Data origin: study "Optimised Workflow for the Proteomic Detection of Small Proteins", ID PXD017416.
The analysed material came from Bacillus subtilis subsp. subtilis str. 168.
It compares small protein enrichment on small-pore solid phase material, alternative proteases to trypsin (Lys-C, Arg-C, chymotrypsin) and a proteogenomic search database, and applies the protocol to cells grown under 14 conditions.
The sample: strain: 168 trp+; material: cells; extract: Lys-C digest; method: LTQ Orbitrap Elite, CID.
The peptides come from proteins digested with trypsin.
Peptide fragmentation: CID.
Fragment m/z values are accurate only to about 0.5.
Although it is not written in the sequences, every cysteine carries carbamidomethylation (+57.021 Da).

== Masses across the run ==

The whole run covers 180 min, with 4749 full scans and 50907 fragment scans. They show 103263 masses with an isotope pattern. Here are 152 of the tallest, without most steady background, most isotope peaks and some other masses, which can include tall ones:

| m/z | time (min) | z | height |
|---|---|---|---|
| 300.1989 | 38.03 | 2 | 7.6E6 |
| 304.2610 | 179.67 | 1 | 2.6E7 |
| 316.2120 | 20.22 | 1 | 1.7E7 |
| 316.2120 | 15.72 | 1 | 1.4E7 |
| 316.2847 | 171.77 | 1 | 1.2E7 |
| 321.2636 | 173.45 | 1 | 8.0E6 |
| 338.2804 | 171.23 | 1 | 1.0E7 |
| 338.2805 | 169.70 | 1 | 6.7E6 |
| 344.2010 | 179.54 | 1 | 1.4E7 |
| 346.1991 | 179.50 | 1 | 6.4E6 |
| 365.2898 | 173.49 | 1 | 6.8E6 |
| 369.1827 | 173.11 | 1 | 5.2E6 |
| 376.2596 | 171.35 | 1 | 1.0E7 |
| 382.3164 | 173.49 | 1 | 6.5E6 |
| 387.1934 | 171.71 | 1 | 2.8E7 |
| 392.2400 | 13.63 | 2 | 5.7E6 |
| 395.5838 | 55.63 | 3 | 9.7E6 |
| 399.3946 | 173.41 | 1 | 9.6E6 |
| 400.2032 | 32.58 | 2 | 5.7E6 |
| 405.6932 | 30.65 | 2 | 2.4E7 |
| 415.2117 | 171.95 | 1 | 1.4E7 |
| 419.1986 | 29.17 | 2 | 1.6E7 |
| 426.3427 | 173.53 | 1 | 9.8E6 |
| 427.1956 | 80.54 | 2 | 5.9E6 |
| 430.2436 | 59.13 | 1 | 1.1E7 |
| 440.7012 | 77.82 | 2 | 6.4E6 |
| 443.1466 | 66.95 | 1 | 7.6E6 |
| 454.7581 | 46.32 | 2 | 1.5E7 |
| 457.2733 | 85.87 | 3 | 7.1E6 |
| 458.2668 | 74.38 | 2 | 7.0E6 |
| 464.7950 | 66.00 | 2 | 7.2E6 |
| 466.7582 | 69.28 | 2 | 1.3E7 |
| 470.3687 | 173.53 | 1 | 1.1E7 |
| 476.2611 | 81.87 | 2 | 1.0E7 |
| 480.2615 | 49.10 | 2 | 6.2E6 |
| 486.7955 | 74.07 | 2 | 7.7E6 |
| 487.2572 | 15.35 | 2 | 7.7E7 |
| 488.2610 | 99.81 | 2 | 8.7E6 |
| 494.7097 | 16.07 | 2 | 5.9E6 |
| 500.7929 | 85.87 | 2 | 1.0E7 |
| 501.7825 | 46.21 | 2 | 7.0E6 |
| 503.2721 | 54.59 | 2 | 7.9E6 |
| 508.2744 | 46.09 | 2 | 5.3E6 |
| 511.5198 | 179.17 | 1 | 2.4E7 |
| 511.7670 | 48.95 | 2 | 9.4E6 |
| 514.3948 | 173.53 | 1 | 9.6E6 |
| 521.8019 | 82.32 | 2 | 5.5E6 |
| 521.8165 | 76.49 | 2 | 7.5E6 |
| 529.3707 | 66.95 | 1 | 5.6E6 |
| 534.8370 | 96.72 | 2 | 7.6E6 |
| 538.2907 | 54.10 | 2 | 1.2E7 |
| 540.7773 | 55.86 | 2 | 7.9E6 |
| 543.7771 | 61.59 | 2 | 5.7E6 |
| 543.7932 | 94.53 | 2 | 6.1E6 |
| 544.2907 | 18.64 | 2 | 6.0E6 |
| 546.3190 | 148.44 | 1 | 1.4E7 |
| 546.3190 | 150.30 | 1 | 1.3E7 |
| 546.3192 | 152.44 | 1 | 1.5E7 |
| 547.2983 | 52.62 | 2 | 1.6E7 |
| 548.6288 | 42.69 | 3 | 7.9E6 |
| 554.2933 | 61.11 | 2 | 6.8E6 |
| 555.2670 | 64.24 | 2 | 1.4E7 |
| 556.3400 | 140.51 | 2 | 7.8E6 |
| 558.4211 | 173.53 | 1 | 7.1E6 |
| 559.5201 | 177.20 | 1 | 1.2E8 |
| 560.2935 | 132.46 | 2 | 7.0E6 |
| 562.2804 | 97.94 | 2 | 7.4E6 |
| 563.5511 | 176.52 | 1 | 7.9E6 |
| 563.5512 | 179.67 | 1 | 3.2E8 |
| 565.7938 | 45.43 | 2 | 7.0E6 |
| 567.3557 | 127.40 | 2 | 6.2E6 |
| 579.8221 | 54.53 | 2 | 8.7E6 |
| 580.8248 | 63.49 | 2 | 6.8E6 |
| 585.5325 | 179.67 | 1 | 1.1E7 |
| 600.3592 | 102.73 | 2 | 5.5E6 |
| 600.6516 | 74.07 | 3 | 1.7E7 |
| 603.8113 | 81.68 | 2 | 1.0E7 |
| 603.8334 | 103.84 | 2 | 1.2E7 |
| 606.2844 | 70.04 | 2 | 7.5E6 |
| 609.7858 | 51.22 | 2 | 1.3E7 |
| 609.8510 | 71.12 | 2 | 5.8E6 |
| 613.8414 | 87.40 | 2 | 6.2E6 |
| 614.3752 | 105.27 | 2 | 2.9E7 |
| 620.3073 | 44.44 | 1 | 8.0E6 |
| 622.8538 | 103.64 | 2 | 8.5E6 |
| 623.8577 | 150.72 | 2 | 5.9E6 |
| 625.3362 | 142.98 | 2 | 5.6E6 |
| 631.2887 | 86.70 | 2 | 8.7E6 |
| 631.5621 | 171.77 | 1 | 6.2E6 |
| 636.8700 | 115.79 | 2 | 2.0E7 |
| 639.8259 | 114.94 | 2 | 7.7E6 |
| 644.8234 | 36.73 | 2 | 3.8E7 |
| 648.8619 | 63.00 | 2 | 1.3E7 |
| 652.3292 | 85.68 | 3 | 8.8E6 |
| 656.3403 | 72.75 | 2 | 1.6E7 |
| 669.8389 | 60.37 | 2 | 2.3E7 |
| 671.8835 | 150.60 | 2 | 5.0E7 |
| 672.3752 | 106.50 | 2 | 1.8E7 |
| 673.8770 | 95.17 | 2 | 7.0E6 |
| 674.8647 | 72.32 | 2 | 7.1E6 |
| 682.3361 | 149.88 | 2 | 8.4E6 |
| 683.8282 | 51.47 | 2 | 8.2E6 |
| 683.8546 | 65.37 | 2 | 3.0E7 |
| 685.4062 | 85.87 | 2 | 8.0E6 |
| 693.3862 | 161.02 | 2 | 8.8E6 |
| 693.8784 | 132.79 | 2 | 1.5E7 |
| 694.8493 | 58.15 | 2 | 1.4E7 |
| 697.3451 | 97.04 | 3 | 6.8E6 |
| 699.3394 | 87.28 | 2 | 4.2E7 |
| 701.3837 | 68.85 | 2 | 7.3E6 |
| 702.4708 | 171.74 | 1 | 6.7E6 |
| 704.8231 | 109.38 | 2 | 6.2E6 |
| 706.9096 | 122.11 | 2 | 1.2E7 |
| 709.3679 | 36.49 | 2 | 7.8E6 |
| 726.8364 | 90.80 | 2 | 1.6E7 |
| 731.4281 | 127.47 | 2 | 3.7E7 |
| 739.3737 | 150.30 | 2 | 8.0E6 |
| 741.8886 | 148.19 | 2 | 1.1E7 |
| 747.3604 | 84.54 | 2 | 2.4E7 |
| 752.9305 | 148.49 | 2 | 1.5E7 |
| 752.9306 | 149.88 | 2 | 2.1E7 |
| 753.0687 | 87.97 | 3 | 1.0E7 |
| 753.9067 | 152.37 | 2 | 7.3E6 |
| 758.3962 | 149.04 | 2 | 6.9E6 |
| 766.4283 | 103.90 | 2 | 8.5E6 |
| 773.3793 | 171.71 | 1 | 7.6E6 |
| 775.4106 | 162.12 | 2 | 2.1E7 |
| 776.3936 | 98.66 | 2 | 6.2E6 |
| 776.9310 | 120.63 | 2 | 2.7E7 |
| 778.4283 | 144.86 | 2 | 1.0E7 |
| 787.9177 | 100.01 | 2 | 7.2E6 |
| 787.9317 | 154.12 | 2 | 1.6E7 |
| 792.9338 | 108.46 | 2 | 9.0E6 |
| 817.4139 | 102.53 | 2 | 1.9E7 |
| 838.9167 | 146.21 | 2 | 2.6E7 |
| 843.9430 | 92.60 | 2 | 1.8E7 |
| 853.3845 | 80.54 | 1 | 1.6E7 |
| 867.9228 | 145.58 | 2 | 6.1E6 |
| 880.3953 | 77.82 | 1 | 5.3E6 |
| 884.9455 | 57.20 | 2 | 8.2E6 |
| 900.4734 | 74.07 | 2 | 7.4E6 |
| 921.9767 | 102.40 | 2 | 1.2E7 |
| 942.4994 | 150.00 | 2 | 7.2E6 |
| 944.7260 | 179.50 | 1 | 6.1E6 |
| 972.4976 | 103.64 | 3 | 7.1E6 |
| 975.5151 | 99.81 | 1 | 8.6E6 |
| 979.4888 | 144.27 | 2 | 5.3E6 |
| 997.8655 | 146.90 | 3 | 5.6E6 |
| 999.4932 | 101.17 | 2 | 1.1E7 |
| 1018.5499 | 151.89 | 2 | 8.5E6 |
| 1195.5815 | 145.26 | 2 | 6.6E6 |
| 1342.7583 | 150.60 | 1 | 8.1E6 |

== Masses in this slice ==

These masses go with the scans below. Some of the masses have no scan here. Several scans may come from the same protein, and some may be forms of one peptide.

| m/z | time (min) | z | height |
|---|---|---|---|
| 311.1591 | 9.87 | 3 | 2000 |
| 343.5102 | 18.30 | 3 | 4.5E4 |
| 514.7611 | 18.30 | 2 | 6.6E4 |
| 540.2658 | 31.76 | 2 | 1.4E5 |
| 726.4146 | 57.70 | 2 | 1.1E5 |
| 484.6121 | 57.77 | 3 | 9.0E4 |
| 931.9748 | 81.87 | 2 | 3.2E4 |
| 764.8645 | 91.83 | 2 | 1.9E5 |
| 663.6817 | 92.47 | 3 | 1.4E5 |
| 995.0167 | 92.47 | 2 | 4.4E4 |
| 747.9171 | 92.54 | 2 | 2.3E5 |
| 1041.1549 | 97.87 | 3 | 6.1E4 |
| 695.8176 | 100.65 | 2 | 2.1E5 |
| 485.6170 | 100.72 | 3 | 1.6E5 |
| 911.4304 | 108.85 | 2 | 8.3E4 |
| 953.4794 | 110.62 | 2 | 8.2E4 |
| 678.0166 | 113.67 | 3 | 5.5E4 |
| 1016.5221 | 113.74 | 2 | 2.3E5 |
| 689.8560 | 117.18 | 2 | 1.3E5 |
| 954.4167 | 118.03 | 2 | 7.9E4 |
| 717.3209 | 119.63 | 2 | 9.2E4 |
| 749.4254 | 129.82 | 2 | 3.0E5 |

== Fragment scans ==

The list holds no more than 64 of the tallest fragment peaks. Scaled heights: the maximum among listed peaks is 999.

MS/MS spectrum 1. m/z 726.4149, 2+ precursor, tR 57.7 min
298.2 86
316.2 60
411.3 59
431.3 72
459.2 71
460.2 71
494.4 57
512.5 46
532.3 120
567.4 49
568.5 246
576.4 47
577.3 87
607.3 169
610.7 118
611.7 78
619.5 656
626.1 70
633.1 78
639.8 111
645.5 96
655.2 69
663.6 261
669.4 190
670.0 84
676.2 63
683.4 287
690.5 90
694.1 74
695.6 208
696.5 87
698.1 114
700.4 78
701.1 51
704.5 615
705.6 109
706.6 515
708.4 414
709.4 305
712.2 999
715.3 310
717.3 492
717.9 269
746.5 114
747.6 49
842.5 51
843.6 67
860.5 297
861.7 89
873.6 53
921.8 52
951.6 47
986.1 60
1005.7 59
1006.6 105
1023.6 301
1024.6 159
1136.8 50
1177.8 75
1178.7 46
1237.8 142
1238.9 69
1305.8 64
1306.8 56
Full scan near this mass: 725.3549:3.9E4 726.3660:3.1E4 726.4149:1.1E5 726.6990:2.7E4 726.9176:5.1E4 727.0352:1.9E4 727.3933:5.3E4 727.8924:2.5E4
Explained peaks:
431.3 → y3 +RQK
532.3 → y4 +T
645.5 → y5 +L
746.5 → y6 +T
860.5 → y7 +N
1023.6 → y8 +Y
512.5 → y8²⁺
1136.8 → y9 +L
1237.8 → y10 +T
619.5 → y10²⁺
316.2 → b3 +TIT
706.6 → b6 +LYN
1177.8 → b10
1305.8 → b11 +Q
842.5 → y7-H2O
843.6 → y7-NH3
1005.7 → y8-H2O
1006.6 → y8-NH3
298.2 → b3-H2O
411.3 → b4-H2O
717.3 → precursor-H2O²⁺
747.6 → y6 iso1
861.7 → y7 iso1
1024.6 → y8 iso1
1178.7 → b10 iso1
1238.9 → y10 iso1
1306.8 → b11 iso1
Candidate: TITLYNTLTRQK (99%)

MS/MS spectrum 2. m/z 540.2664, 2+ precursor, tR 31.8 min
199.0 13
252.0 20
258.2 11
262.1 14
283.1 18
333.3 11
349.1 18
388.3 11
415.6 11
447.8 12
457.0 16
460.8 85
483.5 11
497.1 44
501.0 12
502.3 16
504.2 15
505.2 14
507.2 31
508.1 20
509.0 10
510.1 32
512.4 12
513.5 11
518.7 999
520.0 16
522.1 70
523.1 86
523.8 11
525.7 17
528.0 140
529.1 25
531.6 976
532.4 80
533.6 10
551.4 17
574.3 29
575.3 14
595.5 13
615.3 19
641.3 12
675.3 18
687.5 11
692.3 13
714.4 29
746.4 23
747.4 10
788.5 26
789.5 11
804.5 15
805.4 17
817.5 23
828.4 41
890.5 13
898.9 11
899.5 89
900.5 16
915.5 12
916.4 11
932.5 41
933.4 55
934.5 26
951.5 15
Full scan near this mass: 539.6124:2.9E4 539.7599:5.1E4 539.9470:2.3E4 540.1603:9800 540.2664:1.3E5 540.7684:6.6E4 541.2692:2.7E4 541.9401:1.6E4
Explained peaks:
714.4 → y5
828.4 → y6 +N
899.5 → y7 +A
933.4 → b7
788.5 → b6-NH3
531.6 → precursor-H2O²⁺
789.5 → b6-NH3 iso1
900.5 → y7 iso1
934.5 → b7 iso1
Candidate: [Carbamyl]-HANYYLQK (90%)

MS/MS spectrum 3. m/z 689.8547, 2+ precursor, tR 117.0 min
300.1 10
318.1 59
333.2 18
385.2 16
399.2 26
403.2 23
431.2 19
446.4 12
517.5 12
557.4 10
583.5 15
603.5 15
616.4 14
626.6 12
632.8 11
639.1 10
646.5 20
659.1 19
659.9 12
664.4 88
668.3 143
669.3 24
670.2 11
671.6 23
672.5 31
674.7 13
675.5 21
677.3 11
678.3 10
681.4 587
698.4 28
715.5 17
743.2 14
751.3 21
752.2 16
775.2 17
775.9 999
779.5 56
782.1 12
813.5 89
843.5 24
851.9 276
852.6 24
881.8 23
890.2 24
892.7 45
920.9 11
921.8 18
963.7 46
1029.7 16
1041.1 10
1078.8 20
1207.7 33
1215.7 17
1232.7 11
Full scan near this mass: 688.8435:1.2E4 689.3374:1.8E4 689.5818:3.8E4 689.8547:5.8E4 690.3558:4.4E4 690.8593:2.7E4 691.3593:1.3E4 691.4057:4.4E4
Explained peaks:
664.4 → y5
779.5 → y6 +D
892.7 → y7 +L
963.7 → y8 +A
1078.8 → y9 +D
1207.7 → y10 +E
399.2 → b3-NH3
698.4 → b6-NH3
Candidate: [Carbamyl]-KEDALDFALWK (80%); or K[Carbamyl]EDALDFALWK (5%)
These differ only in where the modification sits.

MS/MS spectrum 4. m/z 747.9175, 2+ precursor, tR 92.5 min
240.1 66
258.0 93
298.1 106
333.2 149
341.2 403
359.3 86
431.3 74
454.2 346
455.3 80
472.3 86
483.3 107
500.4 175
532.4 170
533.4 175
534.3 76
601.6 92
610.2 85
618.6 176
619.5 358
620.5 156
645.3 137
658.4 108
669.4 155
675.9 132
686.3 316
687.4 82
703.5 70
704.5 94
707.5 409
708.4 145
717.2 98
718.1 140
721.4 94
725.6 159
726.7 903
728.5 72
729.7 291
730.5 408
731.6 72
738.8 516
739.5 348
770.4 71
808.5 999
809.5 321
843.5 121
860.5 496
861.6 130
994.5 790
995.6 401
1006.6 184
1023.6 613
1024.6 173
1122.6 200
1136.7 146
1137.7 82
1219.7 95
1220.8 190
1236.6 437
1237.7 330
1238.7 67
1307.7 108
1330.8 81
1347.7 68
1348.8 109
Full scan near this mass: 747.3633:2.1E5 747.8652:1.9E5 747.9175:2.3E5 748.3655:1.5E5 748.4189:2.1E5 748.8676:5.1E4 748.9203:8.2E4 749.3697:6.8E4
Against scan 1, the neutral mass is about 43.01 Da heavier. Recurring here: that scan's y3, y4, y5, y7, y8, y9, y10 and y10²⁺. Shifted by that mass: scan 1's b3 to 359.3, b10 to 1220.8, b11 to 1348.8.
Explained peaks:
431.3 → y3 +RQK
532.4 → y4 +T
645.3 → y5 +L
860.5 → y7 +NT
1023.6 → y8 +Y
1136.7 → y9 +L
1237.7 → y10 +T
619.5 → y10²⁺
675.9 → y11²⁺ +I
258.0 → b2 +[Carbamyl]-TI
359.3 → b3 +T
472.3 → b4 +L
1220.8 → b10
1348.8 → b11 +Q
728.5 → y6-H2O
843.5 → y7-NH3
1006.6 → y8-NH3
1219.7 → y10-H2O
240.1 → b2-H2O
341.2 → b3-H2O
454.2 → b4-H2O
1330.8 → b11-H2O
738.8 → precursor-H2O²⁺
455.3 → b4-H2O iso1
861.6 → y7 iso1
1024.6 → y8 iso1
1137.7 → y9 iso1
1238.7 → y10 iso1
Candidate: [Carbamyl]-TITLYNTLTRQK (85%); or something unlisted (15%)

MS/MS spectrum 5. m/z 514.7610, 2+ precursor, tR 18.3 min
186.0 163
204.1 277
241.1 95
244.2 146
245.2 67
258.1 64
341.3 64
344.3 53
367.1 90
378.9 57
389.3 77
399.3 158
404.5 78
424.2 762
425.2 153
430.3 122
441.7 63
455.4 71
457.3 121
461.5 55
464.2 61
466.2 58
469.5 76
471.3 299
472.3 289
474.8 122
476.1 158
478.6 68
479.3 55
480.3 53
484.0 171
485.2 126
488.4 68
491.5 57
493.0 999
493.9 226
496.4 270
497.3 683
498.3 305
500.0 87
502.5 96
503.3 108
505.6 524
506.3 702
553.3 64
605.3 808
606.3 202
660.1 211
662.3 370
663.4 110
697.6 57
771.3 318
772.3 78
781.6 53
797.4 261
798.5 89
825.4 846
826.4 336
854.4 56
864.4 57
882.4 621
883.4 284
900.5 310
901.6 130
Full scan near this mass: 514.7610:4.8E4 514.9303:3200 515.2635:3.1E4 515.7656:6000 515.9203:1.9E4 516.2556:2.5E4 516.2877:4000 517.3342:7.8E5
Explained peaks:
204.1 → y2 +GK
367.1 → y3 +Y
424.2 → y4 +G
553.3 → y5 +E
771.3 → y7 +AF
464.2 → y8²⁺ +R
258.1 → b2 +TR
476.1 → b4 +AF
605.3 → b5 +E
662.3 → b6 +G
825.4 → b7 +Y
882.4 → b8 +G
186.0 → y2-H2O
241.1 → b2-NH3
864.4 → b8-H2O
797.4 → a7
854.4 → a8
505.6 → precursor-H2O²⁺
425.2 → y4 iso1
606.3 → b5 iso1
663.4 → b6 iso1
772.3 → y7 iso1
826.4 → b7 iso1
883.4 → b8 iso1
Candidate: TRAFEGYGK (99%)

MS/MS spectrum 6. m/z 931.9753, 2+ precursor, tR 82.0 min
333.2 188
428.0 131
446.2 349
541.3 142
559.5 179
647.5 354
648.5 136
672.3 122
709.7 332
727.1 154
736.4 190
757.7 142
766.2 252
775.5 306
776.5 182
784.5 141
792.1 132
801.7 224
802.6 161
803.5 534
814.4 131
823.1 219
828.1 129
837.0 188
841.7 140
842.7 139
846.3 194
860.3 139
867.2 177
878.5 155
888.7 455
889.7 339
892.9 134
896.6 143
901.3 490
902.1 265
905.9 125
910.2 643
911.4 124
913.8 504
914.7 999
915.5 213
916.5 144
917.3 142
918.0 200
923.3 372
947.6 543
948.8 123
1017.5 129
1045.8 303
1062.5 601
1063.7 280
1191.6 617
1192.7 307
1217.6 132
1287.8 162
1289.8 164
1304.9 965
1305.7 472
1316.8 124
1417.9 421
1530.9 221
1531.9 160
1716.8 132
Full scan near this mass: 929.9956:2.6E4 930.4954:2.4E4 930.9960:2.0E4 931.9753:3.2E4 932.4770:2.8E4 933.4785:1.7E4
Explained peaks:
647.5 → y5
775.5 → y6 +Q
846.3 → y7 +A
947.6 → y8 +T
1062.5 → y9 +D
1191.6 → y10 +E
1304.9 → y11 +L
1417.9 → y12 +I
709.7 → y12²⁺
823.1 → y14²⁺ +NI
888.7 → y15²⁺ +M
446.2 → b4
559.5 → b5 +I
672.3 → b6 +L
801.7 → b7 +E
1017.5 → b9 +DT
1716.8 → b15
1287.8 → y11-NH3
541.3 → b5-H2O
784.5 → b7-NH3
333.2 → b3 or y2
766.2 → y13²⁺ or b14²⁺
1530.9 → b14 or y13
923.3 → precursor-H2O²⁺
648.5 → y5 iso1
776.5 → y6 iso1
948.8 → y8 iso1
1063.7 → y9 iso1
1192.7 → y10 iso1
1305.7 → y11 iso1
Candidate: SMNIILEDTAQGTRWK (99%)

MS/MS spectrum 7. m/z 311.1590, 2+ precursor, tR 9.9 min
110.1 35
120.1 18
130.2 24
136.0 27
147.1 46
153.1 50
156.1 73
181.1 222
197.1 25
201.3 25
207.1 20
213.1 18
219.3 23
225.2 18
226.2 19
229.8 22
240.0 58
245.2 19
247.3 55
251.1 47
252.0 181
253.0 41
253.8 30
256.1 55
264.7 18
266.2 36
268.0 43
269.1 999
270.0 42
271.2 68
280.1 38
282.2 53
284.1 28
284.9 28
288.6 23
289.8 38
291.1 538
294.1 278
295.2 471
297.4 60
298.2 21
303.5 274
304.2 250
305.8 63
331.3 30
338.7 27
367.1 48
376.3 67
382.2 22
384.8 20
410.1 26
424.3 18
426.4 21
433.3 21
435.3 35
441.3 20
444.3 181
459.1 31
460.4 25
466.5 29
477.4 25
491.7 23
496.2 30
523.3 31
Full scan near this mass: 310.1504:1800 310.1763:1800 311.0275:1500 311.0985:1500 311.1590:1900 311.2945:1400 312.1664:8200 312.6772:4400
Explained peaks: -
Candidate: unassigned

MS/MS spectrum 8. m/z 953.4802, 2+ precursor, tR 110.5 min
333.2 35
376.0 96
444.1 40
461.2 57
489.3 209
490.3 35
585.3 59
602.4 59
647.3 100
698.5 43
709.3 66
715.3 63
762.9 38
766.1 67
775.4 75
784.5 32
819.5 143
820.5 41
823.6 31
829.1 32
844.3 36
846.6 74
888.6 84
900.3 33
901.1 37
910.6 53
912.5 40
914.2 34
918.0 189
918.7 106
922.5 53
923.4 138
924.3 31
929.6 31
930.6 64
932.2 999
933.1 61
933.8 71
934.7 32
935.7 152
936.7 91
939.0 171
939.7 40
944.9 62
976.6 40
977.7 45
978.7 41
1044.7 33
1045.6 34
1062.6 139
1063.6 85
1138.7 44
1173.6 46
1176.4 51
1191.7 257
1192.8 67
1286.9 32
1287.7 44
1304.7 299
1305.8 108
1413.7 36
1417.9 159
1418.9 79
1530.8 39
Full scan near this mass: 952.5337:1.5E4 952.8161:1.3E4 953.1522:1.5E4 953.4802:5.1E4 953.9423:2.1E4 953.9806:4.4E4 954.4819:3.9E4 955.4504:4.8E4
Relative to scan 6, this peptide measures about 43.01 Da heavier. The peaks in common include that scan's y5, y6, y7, y9, y10, y11, y12 and y15²⁺. Shifted by that mass: scan 6's b5 to 602.4, b6 to 715.3, b7 to 844.3.
Explained peaks:
333.2 → y2 +WK
647.3 → y5 +GTR
775.4 → y6 +Q
846.6 → y7 +A
1062.6 → y9 +DT
1191.7 → y10 +E
1304.7 → y11 +L
1417.9 → y12 +I
1530.8 → y13 +I
766.1 → y13²⁺
888.6 → y15²⁺ +MN
376.0 → b3 +[Carbamyl]-SMN
602.4 → b5 +II
715.3 → b6 +L
844.3 → b7 +E
929.6 → y8-H2O
930.6 → y8-NH3
1044.7 → y9-H2O
1045.6 → y9-NH3
1173.6 → y10-H2O
1287.7 → y11-NH3
585.3 → b5-NH3
698.5 → b6-NH3
461.2 → a4
489.3 → b4 or y3
1063.6 → y9 iso1
1192.8 → y10 iso1
1305.8 → y11 iso1
1418.9 → y12 iso1
Candidate: [Carbamyl]-SMNIILEDTAQGTRWK (85%); or something unlisted (15%)

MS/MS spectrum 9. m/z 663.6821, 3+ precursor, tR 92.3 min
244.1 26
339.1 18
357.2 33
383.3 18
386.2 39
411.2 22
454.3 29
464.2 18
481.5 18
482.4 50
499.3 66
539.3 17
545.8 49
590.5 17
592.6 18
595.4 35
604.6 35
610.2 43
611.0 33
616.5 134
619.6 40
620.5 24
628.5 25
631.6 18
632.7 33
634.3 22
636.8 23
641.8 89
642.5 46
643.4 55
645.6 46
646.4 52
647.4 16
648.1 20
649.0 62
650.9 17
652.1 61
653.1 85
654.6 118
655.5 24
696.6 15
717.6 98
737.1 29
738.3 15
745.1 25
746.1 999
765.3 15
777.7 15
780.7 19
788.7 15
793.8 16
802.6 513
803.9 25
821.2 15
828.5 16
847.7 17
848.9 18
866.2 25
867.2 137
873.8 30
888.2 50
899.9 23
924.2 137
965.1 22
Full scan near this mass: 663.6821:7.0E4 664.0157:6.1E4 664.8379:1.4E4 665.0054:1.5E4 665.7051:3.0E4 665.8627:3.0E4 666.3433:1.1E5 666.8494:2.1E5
Explained peaks:
545.8 → y9²⁺
595.4 → y10²⁺ +V
653.1 → y11²⁺ +D
717.6 → y12²⁺ +E
746.1 → y13²⁺ +G
802.6 → y14²⁺ +L
867.2 → y15²⁺ +E
924.2 → y16²⁺ +N
616.5 → y16³⁺
386.2 → b4
499.3 → b5 +L
Candidate: AANELGEDVPTISERFIK (90%)

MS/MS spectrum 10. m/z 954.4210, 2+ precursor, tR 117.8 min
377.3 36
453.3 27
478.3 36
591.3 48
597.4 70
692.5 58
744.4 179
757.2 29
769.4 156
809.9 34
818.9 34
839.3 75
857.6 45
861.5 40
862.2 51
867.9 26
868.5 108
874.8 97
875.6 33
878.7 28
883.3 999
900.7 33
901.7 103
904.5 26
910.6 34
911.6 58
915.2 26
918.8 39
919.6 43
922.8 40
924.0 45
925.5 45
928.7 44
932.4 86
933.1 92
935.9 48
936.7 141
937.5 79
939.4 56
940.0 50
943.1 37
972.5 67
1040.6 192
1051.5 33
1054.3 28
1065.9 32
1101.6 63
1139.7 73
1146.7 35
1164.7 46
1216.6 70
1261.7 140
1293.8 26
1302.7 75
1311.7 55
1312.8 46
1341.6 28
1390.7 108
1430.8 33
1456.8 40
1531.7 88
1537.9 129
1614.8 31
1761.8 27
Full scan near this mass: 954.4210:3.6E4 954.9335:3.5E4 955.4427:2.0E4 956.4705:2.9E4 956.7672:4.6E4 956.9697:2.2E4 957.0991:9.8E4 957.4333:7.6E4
Explained peaks:
377.3 → y3 +DDK
591.3 → y5 +DV
692.5 → y6 +T
1040.6 → y9 +SNF
1139.7 → y10 +V
1302.7 → y11 +Y
1430.8 → y12 +Q
904.5 → y15²⁺ +YDV
478.3 → b4
769.4 → b6 +QY
868.5 → b7 +V
1216.6 → b10 +SNF
1531.7 → b13 +TDV
1761.8 → b15 +DD
1051.5 → b9-H2O
Candidate: [Carbamyl]-GYDVQYVSNFTDVDDK (90%)

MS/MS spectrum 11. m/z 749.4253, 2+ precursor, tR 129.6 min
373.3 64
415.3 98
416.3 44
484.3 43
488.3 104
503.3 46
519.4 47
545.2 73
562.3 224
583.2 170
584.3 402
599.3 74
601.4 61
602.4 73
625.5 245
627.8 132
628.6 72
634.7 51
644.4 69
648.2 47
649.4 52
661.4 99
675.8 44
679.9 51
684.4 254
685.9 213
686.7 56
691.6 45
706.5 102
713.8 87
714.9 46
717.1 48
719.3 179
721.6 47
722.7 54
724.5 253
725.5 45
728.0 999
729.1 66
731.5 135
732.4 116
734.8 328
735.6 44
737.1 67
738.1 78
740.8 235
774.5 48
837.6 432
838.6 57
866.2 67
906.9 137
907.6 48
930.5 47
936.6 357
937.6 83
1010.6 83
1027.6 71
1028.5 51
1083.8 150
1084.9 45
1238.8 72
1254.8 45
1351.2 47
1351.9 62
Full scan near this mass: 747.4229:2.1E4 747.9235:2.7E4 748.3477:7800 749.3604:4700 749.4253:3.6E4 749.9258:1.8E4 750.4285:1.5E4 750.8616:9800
Explained peaks:
373.3 → y3 +IIK
488.3 → y4 +D
625.5 → y5 +H
724.5 → y6 +V
837.6 → y7 +L
936.6 → y8 +V
1083.8 → y9 +F
1254.8 → y11 +GN
684.4 → y12²⁺ +L
415.3 → b4
562.3 → b5 +F
661.4 → b6 +V
774.5 → b7 +L
1010.6 → b9 +VH
1238.8 → b11 +DI
1351.9 → b12 +I
706.5 → y6-H2O
545.2 → b5-NH3
644.4 → b6-NH3
740.8 → precursor-H2O²⁺
725.5 → y6 iso1
838.6 → y7 iso1
937.6 → y8 iso1
1084.9 → y9 iso1
Candidate: [Carbamyl]-SLGNFVLVHDIIK (85%); or something unlisted (15%)

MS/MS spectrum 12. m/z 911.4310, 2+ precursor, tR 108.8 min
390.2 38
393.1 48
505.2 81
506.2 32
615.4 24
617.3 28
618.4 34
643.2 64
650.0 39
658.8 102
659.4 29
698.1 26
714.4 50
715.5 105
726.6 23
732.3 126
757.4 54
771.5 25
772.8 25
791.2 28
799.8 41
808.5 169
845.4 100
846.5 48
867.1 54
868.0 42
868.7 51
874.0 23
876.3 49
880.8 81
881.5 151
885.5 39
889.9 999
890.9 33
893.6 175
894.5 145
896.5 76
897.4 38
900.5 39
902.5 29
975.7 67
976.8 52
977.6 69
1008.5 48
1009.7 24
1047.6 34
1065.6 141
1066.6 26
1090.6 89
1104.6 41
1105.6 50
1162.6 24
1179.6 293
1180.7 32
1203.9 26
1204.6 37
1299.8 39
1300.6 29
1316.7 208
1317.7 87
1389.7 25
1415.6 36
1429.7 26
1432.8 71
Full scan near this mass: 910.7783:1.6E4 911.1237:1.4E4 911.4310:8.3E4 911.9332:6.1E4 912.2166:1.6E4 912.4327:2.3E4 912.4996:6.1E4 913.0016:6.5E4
Explained peaks:
390.2 → y3 +NEK
505.2 → y4 +D
618.4 → y5 +I
732.3 → y6 +N
845.4 → y7 +I
1008.5 → y8 +Y
1065.6 → y9 +G
1179.6 → y10 +N
1316.7 → y11 +H
658.8 → y11²⁺
1429.7 → y12 +L
808.5 → y13²⁺ +W
393.1 → b2 +[Carbamyl]-YW
643.2 → b4 +LH
757.4 → b5 +N
977.6 → b7 +GY
1090.6 → b8 +I
1204.6 → b9 +N
1432.8 → b11 +ID
714.4 → y6-H2O
1047.6 → y9-H2O
1162.6 → y10-NH3
1415.6 → b11-NH3
615.4 → a4
715.5 → y12²⁺ or y6-NH3
902.5 → precursor-H2O²⁺
846.5 → y7 iso1
1009.7 → y8 iso1
1066.6 → y9 iso1
1180.7 → y10 iso1
Candidate: [Carbamyl]-YWLHNGYINIDNEK (85%); or something unlisted (15%)

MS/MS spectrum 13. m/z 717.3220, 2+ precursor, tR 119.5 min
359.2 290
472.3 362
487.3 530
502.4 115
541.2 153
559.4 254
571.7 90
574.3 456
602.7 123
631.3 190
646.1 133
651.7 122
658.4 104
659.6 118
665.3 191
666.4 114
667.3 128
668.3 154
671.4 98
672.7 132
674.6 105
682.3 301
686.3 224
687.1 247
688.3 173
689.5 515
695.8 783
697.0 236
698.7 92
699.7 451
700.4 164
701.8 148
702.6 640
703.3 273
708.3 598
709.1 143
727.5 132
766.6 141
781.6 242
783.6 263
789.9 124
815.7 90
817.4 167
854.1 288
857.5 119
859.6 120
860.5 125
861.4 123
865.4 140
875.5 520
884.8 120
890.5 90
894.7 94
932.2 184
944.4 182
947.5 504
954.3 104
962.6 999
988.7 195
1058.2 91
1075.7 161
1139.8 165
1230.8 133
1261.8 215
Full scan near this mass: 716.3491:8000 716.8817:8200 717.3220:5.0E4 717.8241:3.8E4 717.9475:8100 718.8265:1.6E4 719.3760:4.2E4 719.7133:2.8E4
Explained peaks:
487.3 → y4
574.3 → y5 +S
689.5 → y6 +D
875.5 → y7 +W
962.6 → y8 +S
1075.7 → y9 +I
1261.8 → y11 +GE
359.2 → b3 +[Carbamyl]-EGE
472.3 → b4 +I
559.4 → b5 +S
860.5 → b7 +WD
947.5 → b8 +S
671.4 → y6-H2O
541.2 → b5-H2O
727.5 → b6-H2O
708.3 → precursor-H2O²⁺
Candidate: [Carbamyl]-EGEISWDSPWGK (90%)

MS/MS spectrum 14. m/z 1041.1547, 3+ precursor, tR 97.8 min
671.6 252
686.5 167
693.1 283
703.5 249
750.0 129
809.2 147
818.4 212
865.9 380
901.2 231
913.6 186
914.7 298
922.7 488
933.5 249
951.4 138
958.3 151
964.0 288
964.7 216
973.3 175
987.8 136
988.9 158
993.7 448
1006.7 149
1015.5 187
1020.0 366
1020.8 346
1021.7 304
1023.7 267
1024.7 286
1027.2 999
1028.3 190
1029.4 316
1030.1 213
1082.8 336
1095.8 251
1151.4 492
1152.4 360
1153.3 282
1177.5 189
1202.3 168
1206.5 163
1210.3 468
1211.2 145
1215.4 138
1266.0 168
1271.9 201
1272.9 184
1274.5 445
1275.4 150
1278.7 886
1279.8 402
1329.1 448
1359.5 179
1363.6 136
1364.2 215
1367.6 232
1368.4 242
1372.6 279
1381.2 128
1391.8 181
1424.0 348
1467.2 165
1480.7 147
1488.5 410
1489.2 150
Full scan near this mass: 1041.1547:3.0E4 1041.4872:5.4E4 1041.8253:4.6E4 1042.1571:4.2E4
Explained peaks:
703.5 → y5
818.4 → y6 +D
933.5 → y7 +D
1177.5 → y9 +ED
1278.7 → y10 +T
1391.8 → y11 +L
1082.8 → y18²⁺
1151.4 → y19²⁺ +H
1215.4 → y20²⁺ +Q
1271.9 → y21²⁺ +L
1329.1 → y22²⁺ +N
1372.6 → y23²⁺ +S
1489.2 → y25²⁺ +AY
693.1 → b6
958.3 → b8 +QH
671.6 → b11²⁺ +RLN
809.2 → b14²⁺ +SST
865.9 → b15²⁺ +N
922.7 → b16²⁺ +L
973.3 → b17²⁺ +T
1210.3 → b21²⁺
1274.5 → b22²⁺ +Q
1424.0 → b24²⁺ +WL
1488.5 → b25²⁺ +E
913.6 → b16-H2O²⁺
1279.8 → y10 iso1
Candidate: [Carbamyl]-TAYSNLQHRLNSSTNLTEDDDQWLEK (85%); or something unlisted (15%)

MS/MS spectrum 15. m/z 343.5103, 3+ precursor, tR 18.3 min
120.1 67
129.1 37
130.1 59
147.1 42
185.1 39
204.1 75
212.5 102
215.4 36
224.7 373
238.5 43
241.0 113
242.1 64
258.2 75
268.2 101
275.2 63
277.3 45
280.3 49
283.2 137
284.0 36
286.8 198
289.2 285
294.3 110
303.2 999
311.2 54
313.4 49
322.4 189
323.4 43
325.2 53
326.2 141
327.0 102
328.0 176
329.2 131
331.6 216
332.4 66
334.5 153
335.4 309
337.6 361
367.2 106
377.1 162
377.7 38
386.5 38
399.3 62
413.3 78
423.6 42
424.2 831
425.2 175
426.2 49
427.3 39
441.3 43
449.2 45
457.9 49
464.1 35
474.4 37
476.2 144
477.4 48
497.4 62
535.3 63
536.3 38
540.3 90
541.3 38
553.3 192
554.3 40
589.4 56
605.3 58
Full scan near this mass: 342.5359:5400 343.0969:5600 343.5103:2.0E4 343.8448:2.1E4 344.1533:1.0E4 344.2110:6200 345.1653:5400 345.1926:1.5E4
The same neutral mass as scan 5, at another charge and at about the same time. Shared peaks include scan 5's b2, b4, b5, y2, y3, y4 and y5.
Explained peaks:
147.1 → y1 +K
204.1 → y2 +G
367.2 → y3 +Y
424.2 → y4 +G
212.5 → y4²⁺
553.3 → y5 +E
258.2 → b2 +TR
476.2 → b4 +AF
605.3 → b5 +E
303.2 → b5²⁺
331.6 → b6²⁺ +G
129.1 → y1-H2O
268.2 → y5-H2O²⁺
311.2 → b3-H2O
294.3 → b5-H2O²⁺
337.6 → precursor-H2O³⁺
120.1 → F immonium
425.2 → y4 iso1
477.4 → b4 iso1
554.3 → y5 iso1
Candidate: TRAFEGYGK (99%)

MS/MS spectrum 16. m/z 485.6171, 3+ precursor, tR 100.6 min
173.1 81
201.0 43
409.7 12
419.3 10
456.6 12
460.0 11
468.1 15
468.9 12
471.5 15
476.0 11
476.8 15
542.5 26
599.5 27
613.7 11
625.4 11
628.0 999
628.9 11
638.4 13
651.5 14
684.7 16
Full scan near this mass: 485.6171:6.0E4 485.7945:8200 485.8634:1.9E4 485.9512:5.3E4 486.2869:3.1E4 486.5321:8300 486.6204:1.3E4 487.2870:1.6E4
Explained peaks:
542.5 → y9²⁺
599.5 → y10²⁺ +N
628.0 → y11²⁺ +G
201.0 → b2 +SL
173.1 → a2
Candidate: SLGNFVLVHDIIK (99%)

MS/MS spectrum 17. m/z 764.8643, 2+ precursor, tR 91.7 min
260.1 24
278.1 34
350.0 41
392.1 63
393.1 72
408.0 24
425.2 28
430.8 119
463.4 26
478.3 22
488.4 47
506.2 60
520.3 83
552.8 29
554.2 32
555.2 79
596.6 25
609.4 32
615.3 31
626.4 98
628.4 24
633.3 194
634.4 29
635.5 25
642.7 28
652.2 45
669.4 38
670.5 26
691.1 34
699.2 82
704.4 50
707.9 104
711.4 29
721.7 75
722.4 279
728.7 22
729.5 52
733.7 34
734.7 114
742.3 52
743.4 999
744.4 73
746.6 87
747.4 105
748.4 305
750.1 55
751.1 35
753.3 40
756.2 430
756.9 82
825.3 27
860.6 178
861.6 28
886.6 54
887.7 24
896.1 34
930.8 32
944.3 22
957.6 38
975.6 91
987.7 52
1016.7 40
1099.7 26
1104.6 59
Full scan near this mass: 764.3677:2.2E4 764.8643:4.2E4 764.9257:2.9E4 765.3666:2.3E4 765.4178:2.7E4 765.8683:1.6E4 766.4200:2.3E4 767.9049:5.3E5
Explained peaks:
463.4 → y3 +CRK
520.3 → y4 +G
633.3 → y5 +L
704.4 → y6 +A
860.6 → y8 +VG
430.8 → y8²⁺
975.6 → y9 +D
488.4 → y9²⁺
1104.6 → y10 +E
552.8 → y10²⁺
626.4 → y11²⁺ +F
707.9 → y12²⁺ +Y
278.1 → b2 +[Carbamyl]-AY
425.2 → b3 +F
554.2 → b4 +E
669.4 → b5 +D
743.4 → y7-H2O
957.6 → y9-H2O
260.1 → b2-H2O
756.2 → precursor-H2O²⁺
634.4 → y5 iso1
861.6 → y8 iso1
Candidate: [Carbamyl]-AYFEDVGALGCRK (85%); or something unlisted (15%)

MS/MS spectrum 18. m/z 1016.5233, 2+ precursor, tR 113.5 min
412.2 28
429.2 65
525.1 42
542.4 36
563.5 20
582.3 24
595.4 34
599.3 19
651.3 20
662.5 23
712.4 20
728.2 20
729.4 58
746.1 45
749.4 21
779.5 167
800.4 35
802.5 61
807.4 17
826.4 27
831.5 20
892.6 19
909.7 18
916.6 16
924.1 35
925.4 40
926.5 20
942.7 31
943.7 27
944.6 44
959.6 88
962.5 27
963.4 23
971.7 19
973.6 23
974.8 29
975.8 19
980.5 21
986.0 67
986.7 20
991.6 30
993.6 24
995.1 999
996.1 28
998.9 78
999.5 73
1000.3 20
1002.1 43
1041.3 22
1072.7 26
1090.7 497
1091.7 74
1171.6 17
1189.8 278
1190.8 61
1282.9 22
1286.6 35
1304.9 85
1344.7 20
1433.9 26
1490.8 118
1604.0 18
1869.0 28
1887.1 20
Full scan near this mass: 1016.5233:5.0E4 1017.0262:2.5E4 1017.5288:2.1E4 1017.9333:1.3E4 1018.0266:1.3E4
Compared with scan 9, this peptide measures about 43.01 Da heavier. The peaks in common include scan 9's y10²⁺, y13²⁺, y14²⁺ and y16²⁺. Moved by the same mass: that scan's b4 to 429.2, b5 to 542.4.
Explained peaks:
563.5 → y4
779.5 → y6 +SE
892.6 → y7 +I
993.6 → y8 +T
1090.7 → y9 +P
1189.8 → y10 +V
595.4 → y10²⁺
1304.9 → y11 +D
1433.9 → y12 +E
1490.8 → y13 +G
746.1 → y13²⁺
802.5 → y14²⁺ +L
924.1 → y16²⁺ +NE
959.6 → y17²⁺ +A
429.2 → b4
542.4 → b5 +L
599.3 → b6 +G
1072.7 → y9-H2O
412.2 → b4-NH3
582.3 → b6-NH3
826.4 → b8-NH3
925.4 → b9-NH3
1869.0 → b17-NH3
926.5 → b9-NH3 iso1
1091.7 → y9 iso1
1190.8 → y10 iso1
Candidate: [Carbamyl]-AANELGEDVPTISERFIK (85%); or something unlisted (15%)

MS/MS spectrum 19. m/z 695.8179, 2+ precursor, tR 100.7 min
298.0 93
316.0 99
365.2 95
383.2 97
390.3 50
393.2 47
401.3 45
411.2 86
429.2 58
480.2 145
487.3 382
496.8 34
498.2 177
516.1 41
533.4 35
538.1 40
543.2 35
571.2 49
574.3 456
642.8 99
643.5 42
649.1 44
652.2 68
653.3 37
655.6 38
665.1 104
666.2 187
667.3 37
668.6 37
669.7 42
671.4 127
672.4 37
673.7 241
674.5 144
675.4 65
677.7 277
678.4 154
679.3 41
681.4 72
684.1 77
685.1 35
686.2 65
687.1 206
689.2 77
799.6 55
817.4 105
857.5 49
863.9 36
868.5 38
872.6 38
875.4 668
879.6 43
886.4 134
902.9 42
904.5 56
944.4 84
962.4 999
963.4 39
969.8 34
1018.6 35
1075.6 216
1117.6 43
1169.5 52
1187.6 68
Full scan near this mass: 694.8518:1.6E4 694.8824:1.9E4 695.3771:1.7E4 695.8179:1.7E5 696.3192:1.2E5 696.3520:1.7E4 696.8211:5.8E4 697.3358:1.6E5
Compared with scan 13, the neutral mass is about 43.01 Da lighter. The peaks in common include scan 13's y4, y5, y6, y7, y8 and y9. Shifted by that mass: scan 13's b3 to 316.0, b4 to 429.2, b5 to 516.1, b7 to 817.4, b8 to 904.5.
Explained peaks:
390.3 → y3 +WGK
487.3 → y4 +P
574.3 → y5 +S
689.2 → y6 +D
875.4 → y7 +W
962.4 → y8 +S
1075.6 → y9 +I
316.0 → b3 +EGE
429.2 → b4 +I
516.1 → b5 +S
817.4 → b7 +WD
904.5 → b8 +S
671.4 → y6-H2O
944.4 → y8-H2O
298.0 → b3-H2O
411.2 → b4-H2O
498.2 → b5-H2O
886.4 → b8-H2O
1169.5 → b10-H2O
401.3 → a4
687.1 → precursor-H2O²⁺
963.4 → y8 iso1
Candidate: EGEISWDSPWGK (99%)

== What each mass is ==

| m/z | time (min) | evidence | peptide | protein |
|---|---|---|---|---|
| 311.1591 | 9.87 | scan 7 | unlabelled | - |
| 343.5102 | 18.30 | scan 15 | TRAFEGYGK | cysS |
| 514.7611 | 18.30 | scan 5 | TRAFEGYGK | cysS |
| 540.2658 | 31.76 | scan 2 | [Carbamyl]-HANYYLQK | cysS |
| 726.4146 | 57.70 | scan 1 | TITLYNTLTRQK | cysS |
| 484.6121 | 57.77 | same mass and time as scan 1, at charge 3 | TITLYNTLTRQK | cysS |
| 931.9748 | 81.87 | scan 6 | SMNIILEDTAQGTRWK | cysS |
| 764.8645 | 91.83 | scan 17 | [Carbamyl]-AYFEDVGALGCRK | cysS |
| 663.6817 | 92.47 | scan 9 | AANELGEDVPTISERFIK | cysS |
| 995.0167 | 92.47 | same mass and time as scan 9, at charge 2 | AANELGEDVPTISERFIK | cysS |
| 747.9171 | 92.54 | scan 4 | [Carbamyl]-TITLYNTLTRQK | cysS |
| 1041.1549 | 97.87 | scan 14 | [Carbamyl]-TAYSNLQHRLNSSTNLTEDDDQWLEK | cysS |
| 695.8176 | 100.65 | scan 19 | EGEISWDSPWGK | cysS |
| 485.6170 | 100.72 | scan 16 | SLGNFVLVHDIIK | cysS |
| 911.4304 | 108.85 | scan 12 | [Carbamyl]-YWLHNGYINIDNEK | cysS |
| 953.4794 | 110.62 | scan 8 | [Carbamyl]-SMNIILEDTAQGTRWK | cysS |
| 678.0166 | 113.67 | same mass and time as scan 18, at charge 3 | [Carbamyl]-AANELGEDVPTISERFIK | cysS |
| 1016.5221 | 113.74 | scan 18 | [Carbamyl]-AANELGEDVPTISERFIK | cysS |
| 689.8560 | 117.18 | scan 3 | [Carbamyl]-KEDALDFALWK (site uncertain) | cysS |
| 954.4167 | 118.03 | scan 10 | [Carbamyl]-GYDVQYVSNFTDVDDK | cysS |
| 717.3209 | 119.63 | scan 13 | [Carbamyl]-EGEISWDSPWGK | cysS |
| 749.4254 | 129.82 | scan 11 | [Carbamyl]-SLGNFVLVHDIIK | cysS |

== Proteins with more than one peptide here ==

- Scans 1, 2, 3, 4, 5, 6, 8, 9, 10, 11, 12, 13, 14, 15, 16, 17, 18 and 19: 12 peptides of Cysteine--tRNA ligase (cysS, Q06752). These scans cover residues 2-13, 59-74, 78-108, 146-154, 175-185, 189-200, 253-266, 270-282, 321-346, 377-384 and 448-463 of its 466 residues.